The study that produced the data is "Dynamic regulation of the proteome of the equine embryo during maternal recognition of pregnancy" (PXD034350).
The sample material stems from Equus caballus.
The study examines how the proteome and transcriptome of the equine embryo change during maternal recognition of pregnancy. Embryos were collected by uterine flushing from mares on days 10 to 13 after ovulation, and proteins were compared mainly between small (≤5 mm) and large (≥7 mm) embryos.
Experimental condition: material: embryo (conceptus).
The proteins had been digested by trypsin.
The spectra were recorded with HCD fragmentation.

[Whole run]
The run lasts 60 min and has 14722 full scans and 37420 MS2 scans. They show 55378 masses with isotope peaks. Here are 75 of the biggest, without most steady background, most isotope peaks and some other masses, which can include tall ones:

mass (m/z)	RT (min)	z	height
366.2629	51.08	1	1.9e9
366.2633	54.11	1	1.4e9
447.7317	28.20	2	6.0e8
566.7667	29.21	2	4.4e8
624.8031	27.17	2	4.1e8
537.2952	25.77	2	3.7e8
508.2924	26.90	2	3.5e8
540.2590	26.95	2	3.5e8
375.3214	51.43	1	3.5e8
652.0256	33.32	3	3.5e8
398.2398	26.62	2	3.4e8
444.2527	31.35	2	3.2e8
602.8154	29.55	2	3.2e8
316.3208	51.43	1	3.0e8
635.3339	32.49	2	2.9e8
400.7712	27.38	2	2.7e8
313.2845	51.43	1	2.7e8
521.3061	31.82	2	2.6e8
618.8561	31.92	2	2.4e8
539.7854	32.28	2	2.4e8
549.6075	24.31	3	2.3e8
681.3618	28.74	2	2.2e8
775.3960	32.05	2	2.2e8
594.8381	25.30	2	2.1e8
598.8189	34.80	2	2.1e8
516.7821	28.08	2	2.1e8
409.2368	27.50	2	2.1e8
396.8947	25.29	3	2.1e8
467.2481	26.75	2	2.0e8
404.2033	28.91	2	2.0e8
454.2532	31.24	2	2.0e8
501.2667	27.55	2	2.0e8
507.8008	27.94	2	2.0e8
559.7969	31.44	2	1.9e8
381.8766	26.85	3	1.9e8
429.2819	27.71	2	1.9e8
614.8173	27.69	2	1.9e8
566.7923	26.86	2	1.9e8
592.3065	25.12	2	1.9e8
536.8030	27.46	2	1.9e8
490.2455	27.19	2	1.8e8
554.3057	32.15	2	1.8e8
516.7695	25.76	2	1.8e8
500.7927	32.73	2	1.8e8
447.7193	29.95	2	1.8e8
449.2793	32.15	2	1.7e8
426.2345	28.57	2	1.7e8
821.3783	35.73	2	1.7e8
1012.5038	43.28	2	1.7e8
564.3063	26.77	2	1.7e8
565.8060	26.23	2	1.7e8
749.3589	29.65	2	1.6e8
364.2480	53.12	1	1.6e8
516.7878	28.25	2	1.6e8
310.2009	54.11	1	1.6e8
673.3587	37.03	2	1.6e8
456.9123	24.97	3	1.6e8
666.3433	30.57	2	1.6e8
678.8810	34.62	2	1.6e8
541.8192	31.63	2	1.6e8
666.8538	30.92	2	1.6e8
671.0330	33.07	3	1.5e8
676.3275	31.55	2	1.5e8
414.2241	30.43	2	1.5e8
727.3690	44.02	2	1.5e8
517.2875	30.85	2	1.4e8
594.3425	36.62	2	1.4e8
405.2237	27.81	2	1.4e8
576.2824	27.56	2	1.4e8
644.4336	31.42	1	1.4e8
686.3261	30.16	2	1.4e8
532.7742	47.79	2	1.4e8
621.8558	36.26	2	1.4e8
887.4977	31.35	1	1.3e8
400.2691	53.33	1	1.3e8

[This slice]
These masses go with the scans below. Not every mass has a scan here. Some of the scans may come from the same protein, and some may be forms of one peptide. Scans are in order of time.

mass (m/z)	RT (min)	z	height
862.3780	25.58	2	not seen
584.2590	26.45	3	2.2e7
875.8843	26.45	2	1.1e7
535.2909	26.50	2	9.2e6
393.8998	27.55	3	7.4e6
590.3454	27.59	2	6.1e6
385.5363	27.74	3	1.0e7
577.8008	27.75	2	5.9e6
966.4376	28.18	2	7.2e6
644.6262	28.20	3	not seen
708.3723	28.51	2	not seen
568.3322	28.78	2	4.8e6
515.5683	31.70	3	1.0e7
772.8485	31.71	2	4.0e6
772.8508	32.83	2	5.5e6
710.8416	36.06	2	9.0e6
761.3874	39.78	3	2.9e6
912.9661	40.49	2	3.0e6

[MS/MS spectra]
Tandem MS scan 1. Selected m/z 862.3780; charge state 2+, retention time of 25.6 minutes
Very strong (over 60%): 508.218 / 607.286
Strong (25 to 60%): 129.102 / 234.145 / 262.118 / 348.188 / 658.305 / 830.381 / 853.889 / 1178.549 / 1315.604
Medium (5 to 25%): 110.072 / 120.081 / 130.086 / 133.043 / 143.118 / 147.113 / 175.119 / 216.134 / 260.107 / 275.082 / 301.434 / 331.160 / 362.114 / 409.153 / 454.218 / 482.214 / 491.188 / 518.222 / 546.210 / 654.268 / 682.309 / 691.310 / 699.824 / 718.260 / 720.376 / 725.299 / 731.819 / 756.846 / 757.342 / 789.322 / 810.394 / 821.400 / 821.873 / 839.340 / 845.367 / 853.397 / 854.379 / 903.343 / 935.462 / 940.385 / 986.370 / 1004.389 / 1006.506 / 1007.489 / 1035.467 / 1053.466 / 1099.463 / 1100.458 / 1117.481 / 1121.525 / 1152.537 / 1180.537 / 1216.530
Sequences that fit: {"FNM[+15.9949]HGDANTIVC[+57.0215]NSK": "99%"}
Ions assigned:
- Imm-H, 110.072
- Imm-F, 120.081
- y1-H2O+, 129.102
- y1-NH3+, 130.086
- Imm-C(cam), 133.043
- y1+, 147.113
- y2-H2O+, 216.134
- y2+, 234.145
- int. VC[+57.0215], 260.107
- b2+, 262.118
- int. C[+57.0215]N, 275.082
- y3-NH3+, 331.160
- y3+, 348.188
- int. C[+57.0215]NS, 362.114
- b3+, 409.153
- b4-CH4SO+, 482.214
- y4-NH3+, 491.188
- y4+, 508.218
- b4+, 546.210
- y5+, 607.286
- y12++, 658.305
- y13-CH4SO++, 699.824
- b6+, 718.260
- y6+, 720.376
- b7-CH4SO+, 725.299
- y13++, 731.819
- b14++, 789.322
- precursor-CH4SO++, 830.381
- b8-CH4SO+, 839.340
- b8+, 903.343
- y8+, 935.462
- b9-CH4SO+, 940.385
- b9-H2O+, 986.370
- b9+, 1004.389
- y9+, 1006.506
- b10-H2O+, 1099.463
- b10-NH3+, 1100.458
- b10+, 1117.481
- y10+, 1121.525
- b11-CH4SO+, 1152.537
- y11+, 1178.549
- b11+, 1216.530
- y12+, 1315.604

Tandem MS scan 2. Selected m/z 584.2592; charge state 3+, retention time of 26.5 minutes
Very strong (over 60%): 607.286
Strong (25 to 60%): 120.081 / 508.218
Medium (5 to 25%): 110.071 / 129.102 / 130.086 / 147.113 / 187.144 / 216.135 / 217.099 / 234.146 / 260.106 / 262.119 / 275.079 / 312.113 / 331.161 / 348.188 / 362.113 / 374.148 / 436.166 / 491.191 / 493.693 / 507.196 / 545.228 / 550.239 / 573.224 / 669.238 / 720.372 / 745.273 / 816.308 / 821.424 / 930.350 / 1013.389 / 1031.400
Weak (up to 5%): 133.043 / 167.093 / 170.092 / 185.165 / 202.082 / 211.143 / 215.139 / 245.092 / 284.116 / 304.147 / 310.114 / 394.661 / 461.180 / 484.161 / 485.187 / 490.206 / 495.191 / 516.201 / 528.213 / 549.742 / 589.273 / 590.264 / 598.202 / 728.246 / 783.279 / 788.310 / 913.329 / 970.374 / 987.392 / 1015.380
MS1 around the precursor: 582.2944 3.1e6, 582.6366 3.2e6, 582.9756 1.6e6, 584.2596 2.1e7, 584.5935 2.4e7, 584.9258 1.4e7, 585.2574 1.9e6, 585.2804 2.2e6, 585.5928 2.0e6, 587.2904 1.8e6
Sequences that fit: unidentified

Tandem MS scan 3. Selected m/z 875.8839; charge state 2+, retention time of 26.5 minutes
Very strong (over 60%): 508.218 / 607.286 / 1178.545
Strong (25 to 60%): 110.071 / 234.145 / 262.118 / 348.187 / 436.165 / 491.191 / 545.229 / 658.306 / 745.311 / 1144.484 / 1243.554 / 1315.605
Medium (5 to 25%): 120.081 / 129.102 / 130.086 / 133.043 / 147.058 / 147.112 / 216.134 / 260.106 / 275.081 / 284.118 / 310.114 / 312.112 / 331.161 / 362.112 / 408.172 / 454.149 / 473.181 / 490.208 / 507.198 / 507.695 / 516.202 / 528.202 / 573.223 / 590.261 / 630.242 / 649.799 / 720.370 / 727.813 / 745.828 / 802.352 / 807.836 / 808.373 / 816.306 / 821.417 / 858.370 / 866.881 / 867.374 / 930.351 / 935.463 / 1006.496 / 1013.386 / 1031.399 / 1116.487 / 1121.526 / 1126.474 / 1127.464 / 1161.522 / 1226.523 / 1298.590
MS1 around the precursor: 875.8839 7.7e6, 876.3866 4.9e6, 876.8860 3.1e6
Sequences that fit: none found

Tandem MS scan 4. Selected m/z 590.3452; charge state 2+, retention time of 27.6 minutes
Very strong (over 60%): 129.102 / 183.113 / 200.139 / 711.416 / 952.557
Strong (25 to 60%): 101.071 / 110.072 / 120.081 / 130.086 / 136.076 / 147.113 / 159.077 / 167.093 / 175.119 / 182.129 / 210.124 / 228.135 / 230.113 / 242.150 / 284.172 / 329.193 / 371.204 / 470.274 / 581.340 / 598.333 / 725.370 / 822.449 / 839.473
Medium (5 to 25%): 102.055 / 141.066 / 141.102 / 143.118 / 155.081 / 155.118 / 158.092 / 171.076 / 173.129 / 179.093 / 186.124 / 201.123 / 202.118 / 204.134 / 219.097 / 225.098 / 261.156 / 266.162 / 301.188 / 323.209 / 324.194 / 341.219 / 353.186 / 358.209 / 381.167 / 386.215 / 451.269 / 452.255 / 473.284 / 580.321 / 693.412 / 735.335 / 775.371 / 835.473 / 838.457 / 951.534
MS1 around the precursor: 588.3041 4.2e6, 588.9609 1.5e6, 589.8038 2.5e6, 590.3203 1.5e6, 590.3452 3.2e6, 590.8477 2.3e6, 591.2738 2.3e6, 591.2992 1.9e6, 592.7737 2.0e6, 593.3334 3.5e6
Sequences that fit: {"QVLQLQVSHK": "99%"}
Ions assigned:
- a1+, 101.071
- Imm-H, 110.072
- y1-H2O+, 129.102
- y1-NH3+, 130.086
- y1+, 147.113
- a2+, 200.139
- b2-H2O+, 210.124
- int. SH, 225.098
- b2+, 228.135
- int. LQ, 242.150
- y2-H2O+, 266.162
- y2+, 284.172
- b3-H2O+, 323.209
- b3-NH3+, 324.194
- b3+, 341.219
- y3+, 371.204
- b4-H2O+, 451.269
- b4-NH3+, 452.255
- y4+, 470.274
- y5-H2O+, 580.321
- precursor-H2O++, 581.340
- y5+, 598.333
- y6+, 711.416
- y7-NH3+, 822.449
- y7+, 839.473
- y8+, 952.557

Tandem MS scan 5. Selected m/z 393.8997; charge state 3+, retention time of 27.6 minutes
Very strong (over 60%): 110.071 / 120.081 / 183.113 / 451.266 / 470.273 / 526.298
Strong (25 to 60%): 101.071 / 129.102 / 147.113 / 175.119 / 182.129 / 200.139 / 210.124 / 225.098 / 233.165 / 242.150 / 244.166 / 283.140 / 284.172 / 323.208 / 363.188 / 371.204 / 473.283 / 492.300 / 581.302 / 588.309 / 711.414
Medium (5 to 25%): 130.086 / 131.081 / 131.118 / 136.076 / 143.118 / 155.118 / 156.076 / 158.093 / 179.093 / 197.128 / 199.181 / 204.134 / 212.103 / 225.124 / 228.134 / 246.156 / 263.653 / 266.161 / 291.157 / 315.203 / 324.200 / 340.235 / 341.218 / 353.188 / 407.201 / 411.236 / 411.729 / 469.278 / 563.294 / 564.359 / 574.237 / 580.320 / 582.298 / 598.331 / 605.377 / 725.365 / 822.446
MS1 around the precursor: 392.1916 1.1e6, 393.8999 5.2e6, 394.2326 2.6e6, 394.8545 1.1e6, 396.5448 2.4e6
The same neutral mass as scan 4, at another charge and at about the same time. Shared peaks include that scan's b2+, b3+, y1+, y2+, y3+, y4+, y5+ and y6+.
Sequences that fit: {"QVLQLQVSHK": "99%"}
Ions assigned:
- a1+, 101.071
- Imm-H, 110.071
- y1-H2O+, 129.102
- y1-NH3+, 130.086
- y1+, 147.113
- a2+, 200.139
- b2-H2O+, 210.124
- int. SH, 225.098
- b2+, 228.134
- int. LQ, 242.150
- y2-H2O+, 266.161
- y2+, 284.172
- y5-NH3++, 291.157
- b3-H2O+, 323.208
- b3+, 341.218
- y3+, 371.204
- y7-H2O++, 411.236
- y7-NH3++, 411.729
- b4-H2O+, 451.266
- b4+, 469.278
- y4+, 470.273
- y5-H2O+, 580.320
- y5-NH3+, 581.302
- y5+, 598.331
- y6+, 711.414
- y7-NH3+, 822.446

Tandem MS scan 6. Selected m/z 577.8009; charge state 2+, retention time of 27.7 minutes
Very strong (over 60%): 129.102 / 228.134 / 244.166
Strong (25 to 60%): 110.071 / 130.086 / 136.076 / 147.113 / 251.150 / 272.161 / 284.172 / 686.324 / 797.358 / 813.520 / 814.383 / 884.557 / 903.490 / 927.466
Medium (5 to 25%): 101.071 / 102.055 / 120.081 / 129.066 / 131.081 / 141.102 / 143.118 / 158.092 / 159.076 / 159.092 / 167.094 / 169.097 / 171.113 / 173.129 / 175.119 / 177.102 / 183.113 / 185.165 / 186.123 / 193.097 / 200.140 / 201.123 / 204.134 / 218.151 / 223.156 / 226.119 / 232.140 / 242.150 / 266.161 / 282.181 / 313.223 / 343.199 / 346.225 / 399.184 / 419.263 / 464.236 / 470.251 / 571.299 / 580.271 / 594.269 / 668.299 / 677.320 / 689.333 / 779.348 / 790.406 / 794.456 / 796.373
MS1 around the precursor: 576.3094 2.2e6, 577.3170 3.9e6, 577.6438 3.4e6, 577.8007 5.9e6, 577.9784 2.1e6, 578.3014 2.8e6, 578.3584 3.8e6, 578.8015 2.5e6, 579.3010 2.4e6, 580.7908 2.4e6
Sequences that fit: {"AGVIQDTWHK": "99%"}
Ions assigned:
- a2+, 101.071
- Imm-H, 110.071
- b2+, 129.066
- y1-H2O+, 129.102
- y1-NH3+, 130.086
- y1+, 147.113
- Imm-W, 159.092
- a3+, 200.140
- b3+, 228.134
- y2-H2O+, 266.161
- y2+, 284.172
- y6-NH3++, 399.184
- y7++, 464.236
- y3+, 470.251
- y4+, 571.299
- y5+, 686.324
- y6-H2O+, 796.373
- y6-NH3+, 797.358
- y6+, 814.383
- y7+, 927.466

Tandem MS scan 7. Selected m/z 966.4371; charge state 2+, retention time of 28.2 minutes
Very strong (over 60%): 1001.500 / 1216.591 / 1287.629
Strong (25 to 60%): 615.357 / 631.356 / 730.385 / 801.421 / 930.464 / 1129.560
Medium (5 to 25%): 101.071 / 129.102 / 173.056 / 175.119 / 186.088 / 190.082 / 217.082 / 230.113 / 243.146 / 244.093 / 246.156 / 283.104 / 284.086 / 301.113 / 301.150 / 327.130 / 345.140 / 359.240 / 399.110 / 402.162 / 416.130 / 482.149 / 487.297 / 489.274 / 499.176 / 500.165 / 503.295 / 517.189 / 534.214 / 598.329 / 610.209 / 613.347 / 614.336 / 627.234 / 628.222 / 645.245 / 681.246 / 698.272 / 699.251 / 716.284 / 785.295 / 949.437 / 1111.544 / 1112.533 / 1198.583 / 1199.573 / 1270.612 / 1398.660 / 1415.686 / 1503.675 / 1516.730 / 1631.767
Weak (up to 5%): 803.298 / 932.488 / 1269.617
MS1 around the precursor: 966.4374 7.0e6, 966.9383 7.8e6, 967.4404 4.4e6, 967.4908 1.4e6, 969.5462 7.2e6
Sequences that fit: {"DGQDTQASQAEADQQLAR": "99%"}
Ions assigned:
- Imm-Q, 101.071
- b2+, 173.056
- y1+, 175.119
- int. GQ, 186.088
- int. DT, 217.082
- int. TQ, 230.113
- int. QD, 244.093
- y2+, 246.156
- b3-H2O+, 283.104
- b3-NH3+, 284.086
- b3+, 301.113
- int. TQA, 301.150
- int. QDT-H2O, 327.130
- int. QDT, 345.140
- y3+, 359.240
- b4-NH3+, 399.110
- int. GQDT, 402.162
- y4+, 487.297
- b5-H2O+, 499.176
- b5-NH3+, 500.165
- b5+, 517.189
- y5-NH3+, 598.329
- y5+, 615.357
- b6-H2O+, 627.234
- b6-NH3+, 628.222
- b6+, 645.245
- b7-H2O+, 698.272
- b7+, 716.284
- y6+, 730.385
- y7+, 801.421
- y8+, 930.464
- y9+, 1001.500
- y10-H2O+, 1111.544
- y10-NH3+, 1112.533
- y10+, 1129.560
- y11-H2O+, 1198.583
- y11-NH3+, 1199.573
- y11+, 1216.591
- y12-H2O+, 1269.617
- y12-NH3+, 1270.612
- y12+, 1287.629
- y13-NH3+, 1398.660
- y13+, 1415.686
- y14+, 1516.730
- y15+, 1631.767

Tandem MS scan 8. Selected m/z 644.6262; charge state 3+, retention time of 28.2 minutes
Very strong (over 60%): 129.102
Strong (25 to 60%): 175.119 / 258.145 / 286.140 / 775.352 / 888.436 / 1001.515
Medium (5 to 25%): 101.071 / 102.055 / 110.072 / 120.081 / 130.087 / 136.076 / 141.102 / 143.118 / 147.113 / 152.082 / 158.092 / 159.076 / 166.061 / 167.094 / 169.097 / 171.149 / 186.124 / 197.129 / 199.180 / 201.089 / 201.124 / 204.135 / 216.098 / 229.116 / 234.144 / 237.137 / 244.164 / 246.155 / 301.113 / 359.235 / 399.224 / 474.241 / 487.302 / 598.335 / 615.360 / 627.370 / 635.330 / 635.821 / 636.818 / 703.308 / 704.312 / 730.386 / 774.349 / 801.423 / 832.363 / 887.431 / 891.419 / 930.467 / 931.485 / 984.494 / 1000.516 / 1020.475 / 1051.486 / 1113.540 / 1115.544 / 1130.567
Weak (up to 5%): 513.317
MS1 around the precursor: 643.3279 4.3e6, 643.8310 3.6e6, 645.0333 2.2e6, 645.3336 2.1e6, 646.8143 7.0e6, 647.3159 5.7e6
The same neutral mass as scan 7, in a different charge state and at about the same time. The peaks in common include scan 7's y2+, y3+, y4+, y5+, y6+, y7+, y8+ and y9+.
Sequences that fit: {"DGQDTQASQAEADQQLAR": "99%"}
Ions assigned:
- Imm-Q, 101.071
- Imm-E, 102.055
- y1-NH3+, 158.092
- y1+, 175.119
- y2+, 246.155
- b3+, 301.113
- y3+, 359.235
- y4+, 487.302
- y5-NH3+, 598.335
- y5+, 615.360
- y6+, 730.386
- y7+, 801.423
- y8+, 930.467
- y9-NH3+, 984.494
- y9+, 1001.515

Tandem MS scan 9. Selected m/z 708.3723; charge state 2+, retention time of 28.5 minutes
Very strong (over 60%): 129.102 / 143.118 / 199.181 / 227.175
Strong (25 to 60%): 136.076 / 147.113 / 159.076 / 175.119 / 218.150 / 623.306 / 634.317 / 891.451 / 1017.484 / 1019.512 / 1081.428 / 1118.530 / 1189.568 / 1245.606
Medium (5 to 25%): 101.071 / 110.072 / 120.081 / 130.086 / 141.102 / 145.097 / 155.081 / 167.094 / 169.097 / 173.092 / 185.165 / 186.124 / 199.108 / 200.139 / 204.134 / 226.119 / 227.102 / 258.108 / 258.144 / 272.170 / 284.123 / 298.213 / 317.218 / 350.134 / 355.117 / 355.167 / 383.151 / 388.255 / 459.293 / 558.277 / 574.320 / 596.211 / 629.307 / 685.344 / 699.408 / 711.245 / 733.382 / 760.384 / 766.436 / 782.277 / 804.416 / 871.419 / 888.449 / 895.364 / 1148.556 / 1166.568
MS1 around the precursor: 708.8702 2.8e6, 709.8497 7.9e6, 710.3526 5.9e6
Sequences that fit: {"LLATEQE[+57.0215]DAAVAK": "85%", "another sequence or form": "15%"}
Ions assigned:
- Imm-Q, 101.071
- y1-H2O+, 129.102
- y1-NH3+, 130.086
- y1+, 147.113
- a2+, 199.181
- y2-H2O+, 200.139
- y2+, 218.150
- b2+, 227.175
- int. DAA, 258.108
- b3+, 298.213
- y3+, 317.218
- y4+, 388.255
- y5+, 459.293
- y6+, 574.320
- y7+, 760.384
- y8-NH3+, 871.419
- y8+, 888.449
- y9+, 1017.484
- y10+, 1118.530
- y11+, 1189.568

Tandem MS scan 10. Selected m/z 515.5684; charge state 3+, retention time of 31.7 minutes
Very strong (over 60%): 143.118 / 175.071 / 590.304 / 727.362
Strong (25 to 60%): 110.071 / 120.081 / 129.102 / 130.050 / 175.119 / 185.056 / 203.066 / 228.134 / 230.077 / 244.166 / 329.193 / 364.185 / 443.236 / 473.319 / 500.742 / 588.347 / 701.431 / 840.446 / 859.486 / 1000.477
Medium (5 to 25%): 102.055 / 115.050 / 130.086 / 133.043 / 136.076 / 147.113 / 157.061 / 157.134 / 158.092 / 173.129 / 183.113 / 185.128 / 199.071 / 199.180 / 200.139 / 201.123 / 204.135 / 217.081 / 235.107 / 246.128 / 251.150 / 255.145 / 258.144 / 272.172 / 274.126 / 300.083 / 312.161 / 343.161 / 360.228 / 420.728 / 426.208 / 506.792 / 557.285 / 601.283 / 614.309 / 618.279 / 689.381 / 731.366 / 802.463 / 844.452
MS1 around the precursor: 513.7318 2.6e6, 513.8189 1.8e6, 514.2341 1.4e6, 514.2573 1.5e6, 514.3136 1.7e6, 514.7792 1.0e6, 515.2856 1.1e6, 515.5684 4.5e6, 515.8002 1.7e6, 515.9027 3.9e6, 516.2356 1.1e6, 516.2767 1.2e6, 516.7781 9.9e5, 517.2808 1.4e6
Sequences that fit: unassigned

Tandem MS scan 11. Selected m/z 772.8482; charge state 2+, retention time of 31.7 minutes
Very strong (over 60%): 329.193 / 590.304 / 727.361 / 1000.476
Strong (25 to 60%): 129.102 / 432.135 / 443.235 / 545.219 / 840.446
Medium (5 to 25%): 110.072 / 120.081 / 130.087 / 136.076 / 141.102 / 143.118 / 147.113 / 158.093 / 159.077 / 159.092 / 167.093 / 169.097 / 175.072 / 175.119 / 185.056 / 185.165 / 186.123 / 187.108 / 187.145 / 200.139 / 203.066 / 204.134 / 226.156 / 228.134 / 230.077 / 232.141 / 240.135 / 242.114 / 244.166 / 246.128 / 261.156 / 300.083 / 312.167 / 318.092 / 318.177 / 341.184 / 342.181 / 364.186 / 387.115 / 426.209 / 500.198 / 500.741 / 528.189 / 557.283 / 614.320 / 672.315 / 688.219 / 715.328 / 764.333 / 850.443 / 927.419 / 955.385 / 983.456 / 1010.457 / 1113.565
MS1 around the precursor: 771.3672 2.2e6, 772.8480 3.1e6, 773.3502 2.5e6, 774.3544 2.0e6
Sequences that fit: no confident match

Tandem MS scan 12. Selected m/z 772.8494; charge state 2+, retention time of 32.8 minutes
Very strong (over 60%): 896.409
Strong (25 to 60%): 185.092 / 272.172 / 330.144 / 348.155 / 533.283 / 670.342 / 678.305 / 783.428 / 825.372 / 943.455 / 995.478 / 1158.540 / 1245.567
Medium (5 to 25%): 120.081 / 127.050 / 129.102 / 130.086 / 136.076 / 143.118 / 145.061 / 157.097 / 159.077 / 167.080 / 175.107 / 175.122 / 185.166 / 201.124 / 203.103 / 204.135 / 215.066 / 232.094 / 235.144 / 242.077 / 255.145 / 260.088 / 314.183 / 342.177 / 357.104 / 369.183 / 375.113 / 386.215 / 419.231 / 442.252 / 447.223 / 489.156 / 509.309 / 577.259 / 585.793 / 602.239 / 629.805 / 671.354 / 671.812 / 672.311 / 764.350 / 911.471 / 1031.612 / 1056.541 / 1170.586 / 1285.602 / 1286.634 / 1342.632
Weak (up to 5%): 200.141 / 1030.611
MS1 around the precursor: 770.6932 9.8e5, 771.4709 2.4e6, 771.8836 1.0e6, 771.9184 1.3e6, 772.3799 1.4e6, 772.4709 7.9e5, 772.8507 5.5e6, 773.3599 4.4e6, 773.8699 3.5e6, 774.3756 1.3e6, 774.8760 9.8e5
Sequences that fit: {"[+57.0215]-DSDNLC[+57.0215]LHFNPR": "55%", "D[+57.0215]SDNLC[+57.0215]LHFNPR": "15%", "another sequence or form": "30%"}
The site of the modification is ambiguous.
Ions assigned for the leading candidate:
- Imm-F, 120.081
- a1+, 145.061
- y1+, 175.122
- a2+, 232.094
- b2-H2O+, 242.077
- y2-NH3+, 255.145
- b2+, 260.088
- y2+, 272.172
- b3-H2O+, 357.104
- y3-NH3+, 369.183
- b3+, 375.113
- y3+, 386.215
- b4+, 489.156
- y4+, 533.283
- y9++, 585.793
- b5+, 602.239
- y5+, 670.342
- y11-NH3++, 678.305
- y6+, 783.428
- y7+, 943.455
- y8+, 1056.541
- y9+, 1170.586
- y10+, 1285.602

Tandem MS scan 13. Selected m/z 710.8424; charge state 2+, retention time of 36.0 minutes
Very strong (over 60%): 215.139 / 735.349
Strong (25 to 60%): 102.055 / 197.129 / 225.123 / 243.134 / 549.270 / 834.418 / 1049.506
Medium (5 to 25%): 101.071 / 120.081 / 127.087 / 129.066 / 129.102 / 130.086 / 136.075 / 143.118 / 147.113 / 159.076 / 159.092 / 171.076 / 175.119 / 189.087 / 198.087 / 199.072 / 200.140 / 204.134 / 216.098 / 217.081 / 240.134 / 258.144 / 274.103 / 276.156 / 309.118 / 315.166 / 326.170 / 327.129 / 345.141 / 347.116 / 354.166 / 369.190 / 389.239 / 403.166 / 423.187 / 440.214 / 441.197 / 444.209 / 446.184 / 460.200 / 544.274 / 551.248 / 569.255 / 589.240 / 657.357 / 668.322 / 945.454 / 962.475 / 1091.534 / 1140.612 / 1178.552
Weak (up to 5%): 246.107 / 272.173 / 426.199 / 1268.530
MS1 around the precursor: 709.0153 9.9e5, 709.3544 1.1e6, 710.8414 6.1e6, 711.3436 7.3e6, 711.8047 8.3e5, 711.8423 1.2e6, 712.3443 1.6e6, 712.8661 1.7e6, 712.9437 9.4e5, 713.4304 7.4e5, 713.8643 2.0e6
Sequences that fit: {"ELESQVWC[+57.0215]LEK": "99%"}
Ions assigned:
- Imm-Q, 101.071
- a1+, 102.055
- y1-H2O+, 129.102
- y1-NH3+, 130.086
- y1+, 147.113
- Imm-W, 159.092
- int. ES-CO, 189.087
- int. SQ-H2O, 198.087
- int. ES-H2O, 199.072
- a2+, 215.139
- int. SQ, 216.098
- int. ES, 217.081
- b2-H2O+, 225.123
- b2+, 243.134
- y2-H2O+, 258.144
- y2+, 276.156
- int. SQV, 315.166
- int. ESQ-H2O, 327.129
- int. ESQ, 345.141
- int. WC[+57.0215], 347.116
- b3-H2O+, 354.166
- y3+, 389.239
- int. C[+57.0215]LE, 403.166
- b4-H2O+, 441.197
- int. ESQV, 444.209
- int. VWC[+57.0215], 446.184
- int. WC[+57.0215]L, 460.200
- y4+, 549.270
- b5-H2O+, 569.255
- int. WC[+57.0215]LE, 589.240
- b6-H2O+, 668.322
- y5+, 735.349
- y6+, 834.418
- y7-NH3+, 945.454
- y7+, 962.475
- y8+, 1049.506
- y9+, 1178.552

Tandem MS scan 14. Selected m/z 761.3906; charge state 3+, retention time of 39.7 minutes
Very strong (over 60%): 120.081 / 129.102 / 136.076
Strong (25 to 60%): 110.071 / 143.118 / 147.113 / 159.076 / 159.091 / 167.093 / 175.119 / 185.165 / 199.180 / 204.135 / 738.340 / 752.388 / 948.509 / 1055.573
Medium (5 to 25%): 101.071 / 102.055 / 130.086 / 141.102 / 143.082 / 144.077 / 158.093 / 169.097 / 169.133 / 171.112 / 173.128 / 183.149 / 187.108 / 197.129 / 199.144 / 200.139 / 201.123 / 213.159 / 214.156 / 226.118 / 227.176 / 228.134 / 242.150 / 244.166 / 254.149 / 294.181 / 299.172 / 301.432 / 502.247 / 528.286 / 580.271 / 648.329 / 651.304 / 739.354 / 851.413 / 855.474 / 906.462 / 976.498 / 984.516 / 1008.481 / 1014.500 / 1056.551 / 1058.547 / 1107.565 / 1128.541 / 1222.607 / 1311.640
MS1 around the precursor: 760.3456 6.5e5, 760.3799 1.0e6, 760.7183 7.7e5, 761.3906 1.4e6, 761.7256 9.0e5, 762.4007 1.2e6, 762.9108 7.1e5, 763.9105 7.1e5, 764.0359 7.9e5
Sequences that fit: {"FPNRLNLEAVNYLSANGDFK": "99%"}
Ions assigned:
- Imm-E, 102.055
- Imm-F, 120.081
- y1-H2O+, 129.102
- y1-NH3+, 130.086
- Imm-Y, 136.076
- y1+, 147.113
- y2+, 294.181
- b9++, 528.286
- y5+, 580.271
- y6+, 651.304
- y7+, 738.340
- y8+, 851.413
- b7+, 855.474
- b8+, 984.516
- y9+, 1014.500
- b9+, 1055.573
- y10+, 1128.541

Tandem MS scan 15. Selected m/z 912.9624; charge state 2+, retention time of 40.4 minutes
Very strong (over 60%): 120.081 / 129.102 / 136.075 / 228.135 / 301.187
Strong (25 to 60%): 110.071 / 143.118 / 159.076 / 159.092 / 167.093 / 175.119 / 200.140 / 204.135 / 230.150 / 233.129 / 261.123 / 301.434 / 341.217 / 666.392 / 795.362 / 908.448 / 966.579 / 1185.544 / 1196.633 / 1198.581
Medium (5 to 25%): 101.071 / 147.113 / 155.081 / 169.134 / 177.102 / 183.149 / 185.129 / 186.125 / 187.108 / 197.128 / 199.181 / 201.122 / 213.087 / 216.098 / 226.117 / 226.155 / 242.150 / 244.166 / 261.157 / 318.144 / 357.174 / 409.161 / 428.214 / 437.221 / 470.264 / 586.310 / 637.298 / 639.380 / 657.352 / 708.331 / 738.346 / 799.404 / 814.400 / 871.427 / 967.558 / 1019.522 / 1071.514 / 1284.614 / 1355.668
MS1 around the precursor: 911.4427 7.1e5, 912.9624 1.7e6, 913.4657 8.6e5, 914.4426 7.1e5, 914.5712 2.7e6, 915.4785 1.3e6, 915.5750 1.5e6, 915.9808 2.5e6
Sequences that fit: {"LNLEAVNYLSANGD[+57.0215]FK": "50%", "LNLEAVNYLSANGDFK[+57.0215]": "20%", "another sequence or form": "30%"}
The site of the modification is ambiguous.
Ions assigned for the leading candidate:
- Imm-F, 120.081
- y1-H2O+, 129.102
- Imm-Y, 136.075
- y1+, 147.113
- a2+, 200.140
- b2+, 228.135
- b3+, 341.217
- int. NLE, 357.174
- int. NLEA, 428.214
- b4+, 470.264
- y5+, 637.298
- y6+, 708.331
- y7+, 795.362
- y14++, 799.404
- y8+, 908.448
- y9+, 1071.514
- y10+, 1185.544
- y11+, 1284.614
- y12+, 1355.668

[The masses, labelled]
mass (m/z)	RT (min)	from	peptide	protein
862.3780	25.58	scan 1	FNM[+15.9949]HGDANTIVC[+57.0215]NSK	Galectin (A0A9L0RP68)
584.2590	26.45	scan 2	not assigned	-
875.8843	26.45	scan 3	not assigned	-
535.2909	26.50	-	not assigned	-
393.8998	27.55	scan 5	QVLQLQVSHK	RRBP1
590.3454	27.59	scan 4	QVLQLQVSHK	RRBP1
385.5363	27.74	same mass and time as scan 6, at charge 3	AGVIQDTWHK	RRBP1
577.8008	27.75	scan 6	AGVIQDTWHK	RRBP1
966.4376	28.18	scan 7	DGQDTQASQAEADQQLAR	RRBP1
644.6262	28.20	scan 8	DGQDTQASQAEADQQLAR	RRBP1
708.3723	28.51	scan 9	LLATEQE[+57.0215]DAAVAK	RRBP1
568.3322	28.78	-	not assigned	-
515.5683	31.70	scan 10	not assigned	-
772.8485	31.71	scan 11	not assigned	-
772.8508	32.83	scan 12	[+57.0215]-DSDNLC[+57.0215]LHFNPR (uncertain)	Galectin (A0A9L0RP68), if the peptide is right
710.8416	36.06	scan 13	ELESQVWC[+57.0215]LEK	RRBP1
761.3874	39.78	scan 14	FPNRLNLEAVNYLSANGDFK	Galectin (A0A9L0RP68)
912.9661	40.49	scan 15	LNLEAVNYLSANGD[+57.0215]FK (uncertain)	Galectin (A0A9L0RP68), if the peptide is right

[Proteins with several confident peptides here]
- Scans 1 and 14: 2 peptides of Galectin (A0A9L0RP68). These scans cover residues 50-64 and 109-128 of its 149 residues. Scans 12 and 15 may belong here too.
- Scans 4, 5, 6, 7, 8, 9 and 13: 5 peptides of Ribosome-binding protein 1 (RRBP1, F7D6B3). These scans cover residues 707-716, 737-749, 894-903, 1000-1017 and 1020-1030 of its 1439 residues.